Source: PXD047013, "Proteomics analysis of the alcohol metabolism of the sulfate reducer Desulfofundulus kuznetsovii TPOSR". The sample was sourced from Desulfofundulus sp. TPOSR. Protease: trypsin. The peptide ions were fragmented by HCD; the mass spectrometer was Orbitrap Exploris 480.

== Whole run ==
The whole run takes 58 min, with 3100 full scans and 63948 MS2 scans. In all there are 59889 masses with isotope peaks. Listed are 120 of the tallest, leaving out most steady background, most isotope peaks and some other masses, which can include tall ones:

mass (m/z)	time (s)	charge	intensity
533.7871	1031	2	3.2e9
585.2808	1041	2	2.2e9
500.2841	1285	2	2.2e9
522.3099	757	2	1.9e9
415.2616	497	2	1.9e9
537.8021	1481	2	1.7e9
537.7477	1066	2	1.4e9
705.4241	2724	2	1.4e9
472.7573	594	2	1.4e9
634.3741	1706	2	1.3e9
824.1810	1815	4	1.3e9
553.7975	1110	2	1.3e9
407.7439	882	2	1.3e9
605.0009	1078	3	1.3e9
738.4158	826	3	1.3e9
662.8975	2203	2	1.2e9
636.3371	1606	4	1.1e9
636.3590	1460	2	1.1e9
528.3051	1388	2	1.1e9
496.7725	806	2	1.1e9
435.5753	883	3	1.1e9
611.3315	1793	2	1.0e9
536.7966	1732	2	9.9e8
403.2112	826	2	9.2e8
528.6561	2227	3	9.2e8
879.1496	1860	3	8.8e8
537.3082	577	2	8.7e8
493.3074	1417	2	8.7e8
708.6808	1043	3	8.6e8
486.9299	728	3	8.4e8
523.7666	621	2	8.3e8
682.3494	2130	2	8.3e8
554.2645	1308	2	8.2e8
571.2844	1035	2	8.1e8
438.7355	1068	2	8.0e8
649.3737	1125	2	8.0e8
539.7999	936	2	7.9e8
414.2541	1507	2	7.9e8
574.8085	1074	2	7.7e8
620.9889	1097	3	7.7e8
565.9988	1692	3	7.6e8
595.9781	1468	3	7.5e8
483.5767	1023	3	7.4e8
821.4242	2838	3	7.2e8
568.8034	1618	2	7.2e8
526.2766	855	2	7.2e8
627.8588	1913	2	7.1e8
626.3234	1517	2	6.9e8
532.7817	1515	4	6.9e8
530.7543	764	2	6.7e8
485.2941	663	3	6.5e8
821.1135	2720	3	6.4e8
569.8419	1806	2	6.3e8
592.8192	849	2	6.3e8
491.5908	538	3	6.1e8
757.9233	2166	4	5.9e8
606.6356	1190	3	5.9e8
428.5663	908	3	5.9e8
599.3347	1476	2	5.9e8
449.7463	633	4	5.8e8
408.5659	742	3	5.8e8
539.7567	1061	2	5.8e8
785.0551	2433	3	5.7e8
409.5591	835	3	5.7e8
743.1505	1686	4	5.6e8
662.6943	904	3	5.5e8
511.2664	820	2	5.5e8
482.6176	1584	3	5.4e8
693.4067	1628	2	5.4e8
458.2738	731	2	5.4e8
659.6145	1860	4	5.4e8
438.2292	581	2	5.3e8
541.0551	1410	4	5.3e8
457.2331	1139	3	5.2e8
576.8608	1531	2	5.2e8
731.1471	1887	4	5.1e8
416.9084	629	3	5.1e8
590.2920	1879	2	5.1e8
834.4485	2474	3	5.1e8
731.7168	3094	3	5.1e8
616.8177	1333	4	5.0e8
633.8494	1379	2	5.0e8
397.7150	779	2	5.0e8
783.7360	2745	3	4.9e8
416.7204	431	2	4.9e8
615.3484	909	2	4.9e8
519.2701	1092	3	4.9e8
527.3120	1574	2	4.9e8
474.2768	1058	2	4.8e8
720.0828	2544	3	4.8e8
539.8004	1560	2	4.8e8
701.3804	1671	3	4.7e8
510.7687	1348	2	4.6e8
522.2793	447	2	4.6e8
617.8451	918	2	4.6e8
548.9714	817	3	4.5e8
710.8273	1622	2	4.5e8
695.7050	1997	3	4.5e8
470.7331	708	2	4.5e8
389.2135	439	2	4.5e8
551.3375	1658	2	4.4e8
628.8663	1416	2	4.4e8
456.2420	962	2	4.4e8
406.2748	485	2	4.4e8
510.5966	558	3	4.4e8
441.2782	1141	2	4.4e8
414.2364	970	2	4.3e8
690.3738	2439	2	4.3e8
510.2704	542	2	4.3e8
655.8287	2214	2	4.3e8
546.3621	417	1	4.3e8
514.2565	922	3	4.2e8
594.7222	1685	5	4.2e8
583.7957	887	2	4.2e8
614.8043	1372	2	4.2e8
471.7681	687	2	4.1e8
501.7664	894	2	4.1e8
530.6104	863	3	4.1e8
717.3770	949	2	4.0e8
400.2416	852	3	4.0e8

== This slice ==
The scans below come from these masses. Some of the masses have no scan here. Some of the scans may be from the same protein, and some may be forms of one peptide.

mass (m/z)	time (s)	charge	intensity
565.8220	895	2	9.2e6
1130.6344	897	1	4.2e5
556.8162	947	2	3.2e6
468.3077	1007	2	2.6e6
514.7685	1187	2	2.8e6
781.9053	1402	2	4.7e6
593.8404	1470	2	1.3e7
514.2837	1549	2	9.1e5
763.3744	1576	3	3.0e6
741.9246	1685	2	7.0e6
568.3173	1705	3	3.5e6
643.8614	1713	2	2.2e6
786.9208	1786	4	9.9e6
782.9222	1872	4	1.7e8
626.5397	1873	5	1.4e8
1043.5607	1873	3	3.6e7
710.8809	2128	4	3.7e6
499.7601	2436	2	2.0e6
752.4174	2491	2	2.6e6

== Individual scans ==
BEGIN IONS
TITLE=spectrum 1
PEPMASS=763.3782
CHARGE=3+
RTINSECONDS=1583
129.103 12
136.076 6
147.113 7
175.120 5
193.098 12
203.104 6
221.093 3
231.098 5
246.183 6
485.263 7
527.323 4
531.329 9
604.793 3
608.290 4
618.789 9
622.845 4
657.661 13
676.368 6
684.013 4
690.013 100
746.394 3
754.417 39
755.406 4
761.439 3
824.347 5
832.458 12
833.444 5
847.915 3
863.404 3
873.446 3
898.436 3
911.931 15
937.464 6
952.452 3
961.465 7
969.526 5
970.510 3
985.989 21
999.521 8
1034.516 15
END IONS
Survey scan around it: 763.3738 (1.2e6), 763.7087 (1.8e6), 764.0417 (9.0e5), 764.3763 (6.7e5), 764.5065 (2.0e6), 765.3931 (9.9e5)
Proposed peptide: GYPPAEENADKFHGVGPFEVK
Confidence: high, 90%
Protein: 1-deoxy-D-xylulose-5-phosphate synthase (dxs, A0A1M6I6A2, Desulfofundulus thermosubterraneus)
Fragment matches: 147.11 (y1); 246.18 (y2); 676.37 (y6); 832.46 (y8); 969.53 (y9); 485.26 (y9²⁺); 622.85 (y11²⁺); 937.46 (y17²⁺); 985.99 (y18²⁺); 657.66 (y18³⁺); 1034.52 (y19²⁺); 690.01 (y19³⁺); 221.09 (b2); 129.10 (y1-H2O); 193.10 (a2); 136.08 (Imm-Y)

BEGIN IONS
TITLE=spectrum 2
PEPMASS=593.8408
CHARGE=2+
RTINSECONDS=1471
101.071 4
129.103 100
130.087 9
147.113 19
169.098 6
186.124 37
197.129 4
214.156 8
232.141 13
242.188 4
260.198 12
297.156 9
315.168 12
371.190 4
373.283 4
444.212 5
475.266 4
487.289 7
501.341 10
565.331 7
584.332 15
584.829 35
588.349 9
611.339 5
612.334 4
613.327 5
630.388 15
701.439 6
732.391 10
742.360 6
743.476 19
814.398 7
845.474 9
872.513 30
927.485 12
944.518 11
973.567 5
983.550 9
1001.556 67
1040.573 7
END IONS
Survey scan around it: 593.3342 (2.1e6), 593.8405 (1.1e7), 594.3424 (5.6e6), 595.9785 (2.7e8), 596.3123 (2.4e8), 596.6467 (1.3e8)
Proposed peptide: GKEELEQLLK
Confidence: very high, 99%
Protein: 1-deoxy-D-xylulose-5-phosphate synthase (dxs, A0A1M6I6A2, Desulfofundulus thermosubterraneus)
Fragment matches: 147.11 (y1); 260.20 (y2); 373.28 (y3); 501.34 (y4); 630.39 (y5); 743.48 (y6); 872.51 (y7); 1001.56 (y8); 565.33 (y9²⁺); 186.12 (b2); 315.17 (b3); 444.21 (b4); 814.40 (b7); 927.49 (b8); 1040.57 (b9); 129.10 (y1-H2O); 130.09 (y1-NH3); 242.19 (y2-H2O); 983.55 (y8-H2O); 169.10 (b2-NH3); 297.16 (b3-H2O); 101.07 (Imm-Q)

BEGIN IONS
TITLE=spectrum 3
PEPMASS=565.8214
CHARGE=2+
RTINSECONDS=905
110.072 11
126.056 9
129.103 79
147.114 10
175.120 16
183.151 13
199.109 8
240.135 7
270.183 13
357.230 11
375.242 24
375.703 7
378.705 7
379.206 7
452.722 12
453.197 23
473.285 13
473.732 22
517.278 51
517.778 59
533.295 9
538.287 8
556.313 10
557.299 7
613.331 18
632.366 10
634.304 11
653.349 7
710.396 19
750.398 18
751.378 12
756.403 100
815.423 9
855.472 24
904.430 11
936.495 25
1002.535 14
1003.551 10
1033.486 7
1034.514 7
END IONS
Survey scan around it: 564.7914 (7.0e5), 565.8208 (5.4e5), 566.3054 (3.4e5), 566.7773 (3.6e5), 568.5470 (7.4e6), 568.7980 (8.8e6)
Proposed peptide: KFVPADGGLAR
Confidence: very high, 99%
Protein: CO-methylating acetyl-CoA synthase (SAMN02745219_00980, A0A1M6DN89, Desulfofundulus thermosubterraneus)
Fragment matches: 175.12 (y1); 473.29 (y5); 756.40 (y8); 378.71 (y8²⁺); 855.47 (y9); 1002.54 (y10); 375.24 (b3); 357.23 (b3-H2O)

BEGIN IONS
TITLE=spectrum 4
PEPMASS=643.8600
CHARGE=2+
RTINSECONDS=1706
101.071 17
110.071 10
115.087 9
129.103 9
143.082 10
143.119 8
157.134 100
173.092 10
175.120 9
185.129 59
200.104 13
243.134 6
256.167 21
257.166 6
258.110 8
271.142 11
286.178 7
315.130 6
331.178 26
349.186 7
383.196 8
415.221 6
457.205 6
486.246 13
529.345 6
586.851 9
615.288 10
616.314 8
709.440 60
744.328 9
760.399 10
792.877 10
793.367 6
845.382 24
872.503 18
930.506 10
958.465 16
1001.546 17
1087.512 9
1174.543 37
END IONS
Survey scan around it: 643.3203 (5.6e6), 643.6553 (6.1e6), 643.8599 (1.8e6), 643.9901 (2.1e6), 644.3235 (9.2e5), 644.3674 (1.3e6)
Proposed peptide: TALEYPGPAVLR
Confidence: high, 90%
Protein: 1-deoxy-D-xylulose-5-phosphate synthase (dxs, A0A1M6I6A2, Desulfofundulus thermosubterraneus)
Fragment matches: 175.12 (y1); 709.44 (y7); 872.50 (y8); 1001.55 (y9); 173.09 (b2); 286.18 (b3); 415.22 (b4)

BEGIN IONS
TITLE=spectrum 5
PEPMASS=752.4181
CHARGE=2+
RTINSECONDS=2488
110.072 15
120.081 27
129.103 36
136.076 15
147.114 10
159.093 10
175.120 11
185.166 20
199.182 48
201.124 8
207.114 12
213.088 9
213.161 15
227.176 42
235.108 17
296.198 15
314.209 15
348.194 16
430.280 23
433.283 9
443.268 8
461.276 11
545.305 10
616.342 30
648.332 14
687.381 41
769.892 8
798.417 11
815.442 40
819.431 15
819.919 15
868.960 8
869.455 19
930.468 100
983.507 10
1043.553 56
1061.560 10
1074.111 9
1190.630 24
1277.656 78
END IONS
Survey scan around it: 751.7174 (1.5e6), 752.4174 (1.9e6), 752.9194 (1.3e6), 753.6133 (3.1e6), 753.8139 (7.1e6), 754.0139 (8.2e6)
Proposed peptide: ILSFLDQAADLAAR
Confidence: very high, 99%
Protein: Carbon-nitrogen hydrolase family protein (GFC01_06430, A0A6N7IPE7, Desulfofundulus thermobenzoicus)
Fragment matches: 175.12 (y1); 430.28 (y4); 545.31 (y5); 616.34 (y6); 687.38 (y7); 815.44 (y8); 930.47 (y9); 1043.55 (y10); 1190.63 (y11); 1277.66 (y12); 227.18 (b2); 314.21 (b3); 461.28 (b4); 798.42 (y8-NH3); 296.20 (b3-H2O); 443.27 (b4-H2O); 199.18 (a2); 433.28 (a4); 201.12 (LS internal); 207.11 (SF-CO internal); 235.11 (SF internal); 348.19 (LSF internal); 120.08 (Imm-F)

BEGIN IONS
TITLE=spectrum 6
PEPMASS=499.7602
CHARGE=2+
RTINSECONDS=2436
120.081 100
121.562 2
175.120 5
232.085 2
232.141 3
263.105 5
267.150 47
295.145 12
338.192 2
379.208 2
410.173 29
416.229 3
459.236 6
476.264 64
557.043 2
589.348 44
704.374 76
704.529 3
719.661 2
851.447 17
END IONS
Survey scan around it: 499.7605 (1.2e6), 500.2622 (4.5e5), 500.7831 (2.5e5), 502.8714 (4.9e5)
Proposed peptide: FFDLPFGR
Confidence: very high, 99%
Protein: Carbon-nitrogen hydrolase family protein (GFC01_06430, A0A6N7IPE7, Desulfofundulus thermobenzoicus)
Fragment matches: 175.12 (y1); 232.14 (y2); 379.21 (y3); 476.26 (y4); 589.35 (y5); 704.37 (y6); 851.45 (y7); 295.15 (b2); 410.17 (b3); 459.24 (y4-NH3); 267.15 (a2); 263.11 (FD internal); 120.08 (Imm-F)

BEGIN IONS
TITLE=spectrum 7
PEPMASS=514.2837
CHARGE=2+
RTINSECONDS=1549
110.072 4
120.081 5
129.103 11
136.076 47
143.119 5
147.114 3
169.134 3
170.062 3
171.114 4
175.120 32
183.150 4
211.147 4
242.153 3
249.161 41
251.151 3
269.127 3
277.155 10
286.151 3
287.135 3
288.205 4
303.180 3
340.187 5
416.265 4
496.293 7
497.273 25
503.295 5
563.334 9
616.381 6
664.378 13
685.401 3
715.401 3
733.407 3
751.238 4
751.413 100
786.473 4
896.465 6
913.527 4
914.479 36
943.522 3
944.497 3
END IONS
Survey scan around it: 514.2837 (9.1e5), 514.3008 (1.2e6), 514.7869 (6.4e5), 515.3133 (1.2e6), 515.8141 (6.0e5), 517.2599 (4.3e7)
Proposed peptide: IYSTFLQR
Confidence: very high, 99%
Protein: 1-deoxy-D-xylulose-5-phosphate synthase (dxs, A0A1M6I6A2, Desulfofundulus thermosubterraneus)
Fragment matches: 175.12 (y1); 303.18 (y2); 416.27 (y3); 563.33 (y4); 664.38 (y5); 751.41 (y6); 914.48 (y7); 277.16 (b2); 286.15 (y2-NH3); 733.41 (y6-H2O); 896.47 (y7-H2O); 249.16 (a2); 242.15 (LQ internal); 120.08 (Imm-F); 136.08 (Imm-Y)

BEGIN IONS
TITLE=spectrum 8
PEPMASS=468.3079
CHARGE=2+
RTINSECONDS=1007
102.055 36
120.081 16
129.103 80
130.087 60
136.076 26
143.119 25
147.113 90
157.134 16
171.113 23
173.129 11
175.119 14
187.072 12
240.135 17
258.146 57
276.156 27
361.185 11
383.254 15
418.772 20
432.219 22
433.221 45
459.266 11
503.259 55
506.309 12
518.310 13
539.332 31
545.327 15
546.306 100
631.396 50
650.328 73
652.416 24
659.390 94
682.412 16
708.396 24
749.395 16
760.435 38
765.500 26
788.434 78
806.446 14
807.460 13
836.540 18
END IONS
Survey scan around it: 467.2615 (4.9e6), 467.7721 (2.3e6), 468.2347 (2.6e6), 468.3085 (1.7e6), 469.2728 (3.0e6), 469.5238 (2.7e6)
Proposed peptide: VALIHAAIK
Confidence: very high, 99%
Protein: Carbon-nitrogen hydrolase family protein (GFC01_06430, A0A6N7IPE7, Desulfofundulus thermobenzoicus)
Fragment matches: 147.11 (y1); 539.33 (y5); 652.42 (y6); 765.50 (y7); 383.25 (y7²⁺); 836.54 (y8); 418.77 (y8²⁺); 171.11 (b2); 129.10 (y1-H2O); 130.09 (y1-NH3); 143.12 (a2)

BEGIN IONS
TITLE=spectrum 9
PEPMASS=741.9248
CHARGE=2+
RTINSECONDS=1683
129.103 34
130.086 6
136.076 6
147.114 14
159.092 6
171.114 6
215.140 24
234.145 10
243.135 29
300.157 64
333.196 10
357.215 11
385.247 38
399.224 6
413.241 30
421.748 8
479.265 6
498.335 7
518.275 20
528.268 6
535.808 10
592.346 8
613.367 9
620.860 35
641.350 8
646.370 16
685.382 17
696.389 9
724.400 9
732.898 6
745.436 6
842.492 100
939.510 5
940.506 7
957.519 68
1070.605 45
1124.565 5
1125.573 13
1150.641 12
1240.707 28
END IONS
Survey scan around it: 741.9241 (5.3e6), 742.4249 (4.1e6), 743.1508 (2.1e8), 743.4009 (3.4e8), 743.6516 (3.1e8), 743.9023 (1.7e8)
Proposed peptide: LEGLIDPVKGQWK
Confidence: very high, 99%
Protein: CO-methylating acetyl-CoA synthase (SAMN02745219_00980, A0A1M6DN89, Desulfofundulus thermosubterraneus)
Fragment matches: 147.11 (y1); 333.20 (y2); 518.28 (y4); 646.37 (y5); 745.44 (y6); 842.49 (y7); 421.75 (y7²⁺); 957.52 (y8); 479.27 (y8²⁺); 1070.61 (y9); 535.81 (y9²⁺); 592.35 (y10²⁺); 1240.71 (y11); 620.86 (y11²⁺); 685.38 (y12²⁺); 243.14 (b2); 300.16 (b3); 413.24 (b4); 641.35 (b6); 1150.64 (b11); 129.10 (y1-H2O); 130.09 (y1-NH3); 939.51 (y8-H2O); 215.14 (a2); 385.25 (a4); 171.11 (GL internal); 399.22 (GLID internal); 696.39 (PVKGQW internal); 159.09 (Imm-W)

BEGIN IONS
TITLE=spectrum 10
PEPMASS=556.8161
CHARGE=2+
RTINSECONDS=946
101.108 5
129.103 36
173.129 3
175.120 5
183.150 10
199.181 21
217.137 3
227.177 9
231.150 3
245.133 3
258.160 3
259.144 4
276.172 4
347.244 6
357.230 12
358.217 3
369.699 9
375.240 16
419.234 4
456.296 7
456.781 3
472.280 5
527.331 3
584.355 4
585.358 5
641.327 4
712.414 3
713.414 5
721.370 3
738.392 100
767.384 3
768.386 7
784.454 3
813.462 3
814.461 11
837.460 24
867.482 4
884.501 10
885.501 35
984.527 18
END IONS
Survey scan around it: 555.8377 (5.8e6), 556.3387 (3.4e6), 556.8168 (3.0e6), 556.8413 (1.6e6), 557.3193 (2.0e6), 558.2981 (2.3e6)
Relative to scan 3, the neutral mass is about 18.01 Da lighter. Recurring here: that scan's b3 and y1. Shifted by that mass, divided by the ion's charge: that scan's y8 to 738.39, y8²⁺ to 369.70, y9 to 837.46, y10 to 984.53.
Proposed peptide: KFVPAD(-h2o)GGLAR
Confidence: moderate, 80%
Protein: CO-methylating acetyl-CoA synthase (SAMN02745219_00980, A0A1M6DN89, Desulfofundulus thermosubterraneus), if the peptide is right
Fragment matches: 175.12 (y1); 738.39 (y8); 369.70 (y8²⁺); 837.46 (y9); 419.23 (y9²⁺); 984.53 (y10); 276.17 (b2); 375.24 (b3); 867.48 (b9); 721.37 (y8-NH3); 258.16 (b2-H2O); 259.14 (b2-NH3); 357.23 (b3-H2O); 358.22 (b3-NH3); 101.11 (a1); 347.24 (a3)

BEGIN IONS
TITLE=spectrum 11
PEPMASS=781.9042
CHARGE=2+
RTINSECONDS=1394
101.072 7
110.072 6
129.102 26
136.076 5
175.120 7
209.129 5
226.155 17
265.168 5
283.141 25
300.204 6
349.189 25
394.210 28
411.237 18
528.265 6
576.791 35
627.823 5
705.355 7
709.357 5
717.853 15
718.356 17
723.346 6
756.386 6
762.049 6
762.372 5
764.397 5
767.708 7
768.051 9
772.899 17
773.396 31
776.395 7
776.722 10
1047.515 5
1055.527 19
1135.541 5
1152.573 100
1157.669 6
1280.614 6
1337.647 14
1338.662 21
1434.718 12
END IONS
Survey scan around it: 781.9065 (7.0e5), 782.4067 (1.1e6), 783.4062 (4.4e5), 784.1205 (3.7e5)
Proposed peptide: KPGQPPSYTEVFGR
Confidence: high, 90%
Protein: 1-deoxy-D-xylulose-5-phosphate synthase (dxs, A0A1M6I6A2, Desulfofundulus thermosubterraneus)
Fragment matches: 175.12 (y1); 1055.53 (y9); 528.27 (y9²⁺); 1152.57 (y10); 576.79 (y10²⁺); 1280.61 (y11); 1337.65 (y12); 1434.72 (y13); 717.85 (y13²⁺); 226.16 (b2); 411.24 (b4); 1135.54 (y10-NH3); 209.13 (b2-NH3); 265.17 (b3-H2O); 394.21 (b4-NH3); 772.90 (precursor-H2O²⁺); 773.40 (precursor-NH3²⁺); 283.14 (PGQ internal); 101.07 (Imm-Q); 136.08 (Imm-Y); 718.36 (y13²⁺ M+1); 1338.66 (y12 M+1)

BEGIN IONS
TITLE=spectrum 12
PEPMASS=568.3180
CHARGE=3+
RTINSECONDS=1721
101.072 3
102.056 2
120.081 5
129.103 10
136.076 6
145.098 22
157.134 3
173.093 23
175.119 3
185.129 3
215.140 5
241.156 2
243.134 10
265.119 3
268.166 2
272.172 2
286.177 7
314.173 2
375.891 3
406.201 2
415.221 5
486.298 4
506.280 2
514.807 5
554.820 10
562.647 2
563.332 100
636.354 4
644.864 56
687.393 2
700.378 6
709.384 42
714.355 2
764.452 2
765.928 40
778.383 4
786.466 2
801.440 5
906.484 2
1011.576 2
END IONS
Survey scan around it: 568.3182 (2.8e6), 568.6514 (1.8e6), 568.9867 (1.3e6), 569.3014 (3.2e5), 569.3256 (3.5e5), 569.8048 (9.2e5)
Against scan 4, this peptide measures about 416.23 Da heavier. Recurring here: scan 4's b2, b3, b4 and y1.
Proposed peptide: TALEYPGPAVLRYPR
Confidence: very high, 99%
Protein: 1-deoxy-D-xylulose-5-phosphate synthase (dxs, A0A1M6I6A2, Desulfofundulus thermosubterraneus)
Fragment matches: 175.12 (y1); 272.17 (y2); 486.30 (y8²⁺); 514.81 (y9²⁺); 563.33 (y10²⁺); 644.86 (y11²⁺); 709.38 (y12²⁺); 765.93 (y13²⁺); 801.44 (y14²⁺); 173.09 (b2); 286.18 (b3); 415.22 (b4); 687.39 (y5-NH3); 786.47 (y6-NH3); 1011.58 (y9-NH3); 554.82 (y10-NH3²⁺); 636.35 (y11-NH3²⁺); 700.38 (y12-H2O²⁺); 268.17 (b3-H2O); 714.36 (b7-H2O); 145.10 (a2); 157.13 (AL-CO internal); 185.13 (AL internal); 215.14 (LE-CO internal); 243.13 (LE internal); 314.17 (ALE internal); 406.20 (LEY internal); 102.06 (Imm-E); 136.08 (Imm-Y)

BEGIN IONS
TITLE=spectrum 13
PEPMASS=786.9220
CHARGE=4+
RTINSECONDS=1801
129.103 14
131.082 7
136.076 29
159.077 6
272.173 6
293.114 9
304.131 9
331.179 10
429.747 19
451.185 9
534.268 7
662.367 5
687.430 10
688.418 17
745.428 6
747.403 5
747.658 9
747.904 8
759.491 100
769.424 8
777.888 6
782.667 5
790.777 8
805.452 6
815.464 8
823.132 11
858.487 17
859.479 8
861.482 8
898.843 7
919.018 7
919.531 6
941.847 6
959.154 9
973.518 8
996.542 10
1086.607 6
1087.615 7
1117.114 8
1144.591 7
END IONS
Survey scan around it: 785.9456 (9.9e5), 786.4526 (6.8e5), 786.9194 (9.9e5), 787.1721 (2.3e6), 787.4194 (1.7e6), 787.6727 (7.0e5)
Proposed peptide: ASYEINPHGPNQPIKLEGLIDPVKGQW(ox)K
Confidence: low, 40%
Protein: CO-methylating acetyl-CoA synthase (SAMN02745219_00980, A0A1M6DN89, Desulfofundulus thermosubterraneus), if the peptide is right
Fragment matches: 534.27 (y4); 662.37 (y5); 858.49 (y7); 429.75 (y7²⁺); 973.52 (y8); 1086.61 (y9); 1117.11 (y20²⁺); 790.78 (y21³⁺); 823.13 (y22³⁺); 898.84 (y24³⁺); 941.85 (y25³⁺); 747.40 (y26⁴⁺); 159.08 (b2); 451.19 (b4); 129.10 (y1-H2O); 331.18 (y2-H2O); 805.45 (y14-NH3²⁺); 304.13 (b3-H2O); 131.08 (a2); 782.67 (precursor-NH3⁴⁺); 293.11 (YE internal); 136.08 (Imm-Y); 747.66 (y26⁴⁺ M+1); 747.90 (y26⁴⁺ M+2); 1087.62 (y9 M+1)

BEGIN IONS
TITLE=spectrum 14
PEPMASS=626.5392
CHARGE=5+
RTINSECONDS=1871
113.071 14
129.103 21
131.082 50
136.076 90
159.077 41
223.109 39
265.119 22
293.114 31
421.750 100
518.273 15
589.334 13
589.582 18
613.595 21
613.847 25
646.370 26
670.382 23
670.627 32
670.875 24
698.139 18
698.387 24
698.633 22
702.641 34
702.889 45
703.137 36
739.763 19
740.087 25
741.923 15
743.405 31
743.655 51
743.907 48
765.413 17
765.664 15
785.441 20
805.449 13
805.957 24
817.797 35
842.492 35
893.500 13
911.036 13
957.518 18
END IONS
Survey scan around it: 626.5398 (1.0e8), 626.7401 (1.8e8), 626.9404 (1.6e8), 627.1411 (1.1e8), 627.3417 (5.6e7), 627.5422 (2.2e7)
Compared with scan 9, this peptide measures about 1645.82 Da heavier. Shared peaks include that scan's y4, y5, y7, y7²⁺ and y8.
Proposed peptide: ASYEINPHGPNQPIKLEGLIDPVKGQWK
Confidence: high, 90%
Protein: CO-methylating acetyl-CoA synthase (SAMN02745219_00980, A0A1M6DN89, Desulfofundulus thermosubterraneus)
Fragment matches: 518.27 (y4); 646.37 (y5); 842.49 (y7); 421.75 (y7²⁺); 957.52 (y8); 741.92 (y13²⁺); 911.04 (y16²⁺); 785.44 (y21³⁺); 817.80 (y22³⁺); 893.50 (y24³⁺); 159.08 (b2); 129.10 (y1-H2O); 131.08 (a2); 265.12 (YE-CO internal); 293.11 (YE internal); 136.08 (Imm-Y)

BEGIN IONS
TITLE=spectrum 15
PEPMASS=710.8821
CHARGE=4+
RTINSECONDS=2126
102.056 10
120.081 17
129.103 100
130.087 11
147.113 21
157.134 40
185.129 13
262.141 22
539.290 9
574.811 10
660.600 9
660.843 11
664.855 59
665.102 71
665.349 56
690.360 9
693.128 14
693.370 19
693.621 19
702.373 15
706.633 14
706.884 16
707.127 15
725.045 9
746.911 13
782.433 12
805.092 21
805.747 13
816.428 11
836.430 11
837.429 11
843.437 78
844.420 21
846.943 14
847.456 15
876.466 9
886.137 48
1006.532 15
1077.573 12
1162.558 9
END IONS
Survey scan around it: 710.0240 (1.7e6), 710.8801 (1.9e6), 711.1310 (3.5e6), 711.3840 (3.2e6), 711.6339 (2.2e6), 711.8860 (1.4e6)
Proposed peptide: no peptide assigned

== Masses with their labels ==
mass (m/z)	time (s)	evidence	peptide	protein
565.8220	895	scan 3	KFVPADGGLAR	CO-methylating acetyl-CoA synthase (A0A1M6DN89)
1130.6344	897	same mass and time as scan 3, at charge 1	KFVPADGGLAR	CO-methylating acetyl-CoA synthase (A0A1M6DN89)
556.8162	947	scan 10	KFVPAD(-h2o)GGLAR (uncertain)	CO-methylating acetyl-CoA synthase (A0A1M6DN89), if the peptide is right
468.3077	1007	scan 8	VALIHAAIK	Carbon-nitrogen hydrolase family protein (A0A6N7IPE7)
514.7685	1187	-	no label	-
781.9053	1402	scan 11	KPGQPPSYTEVFGR	dxs
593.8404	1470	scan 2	GKEELEQLLK	dxs
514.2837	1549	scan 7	IYSTFLQR	dxs
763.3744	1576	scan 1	GYPPAEENADKFHGVGPFEVK	dxs
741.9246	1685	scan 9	LEGLIDPVKGQWK	CO-methylating acetyl-CoA synthase (A0A1M6DN89)
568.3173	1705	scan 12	TALEYPGPAVLRYPR	dxs
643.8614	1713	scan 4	TALEYPGPAVLR	dxs
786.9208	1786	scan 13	ASYEINPHGPNQPIKLEGLIDPVKGQW(ox)K (only a guess)	CO-methylating acetyl-CoA synthase (A0A1M6DN89), if the peptide is right
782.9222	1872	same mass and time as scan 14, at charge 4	ASYEINPHGPNQPIKLEGLIDPVKGQWK	CO-methylating acetyl-CoA synthase (A0A1M6DN89)
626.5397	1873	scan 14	ASYEINPHGPNQPIKLEGLIDPVKGQWK	CO-methylating acetyl-CoA synthase (A0A1M6DN89)
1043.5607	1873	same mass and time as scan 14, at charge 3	ASYEINPHGPNQPIKLEGLIDPVKGQWK	CO-methylating acetyl-CoA synthase (A0A1M6DN89)
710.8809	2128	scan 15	no label	-
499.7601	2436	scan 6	FFDLPFGR	Carbon-nitrogen hydrolase family protein (A0A6N7IPE7)
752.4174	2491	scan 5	ILSFLDQAADLAAR	Carbon-nitrogen hydrolase family protein (A0A6N7IPE7)

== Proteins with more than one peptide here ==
- Scans 1, 2, 4, 7, 11 and 12: 6 peptides of 1-deoxy-D-xylulose-5-phosphate synthase (dxs, A0A1M6I6A2, Desulfofundulus thermosubterraneus). These scans cover residues 202-211, 285-305, 312-325, 389-396 and 461-475 of its 639 residues.
- Scans 3, 9 and 14: 3 peptides of CO-methylating acetyl-CoA synthase (SAMN02745219_00980, A0A1M6DN89, Desulfofundulus thermosubterraneus). These scans cover residues 541-568 and 659-669 of its 732 residues. Scans 10 and 13 may belong here too.
- Scans 5, 6 and 8: 3 peptides of Carbon-nitrogen hydrolase family protein (GFC01_06430, A0A6N7IPE7, Desulfofundulus thermobenzoicus). These scans cover residues 7-15, 313-326 and 427-434 of its 558 residues.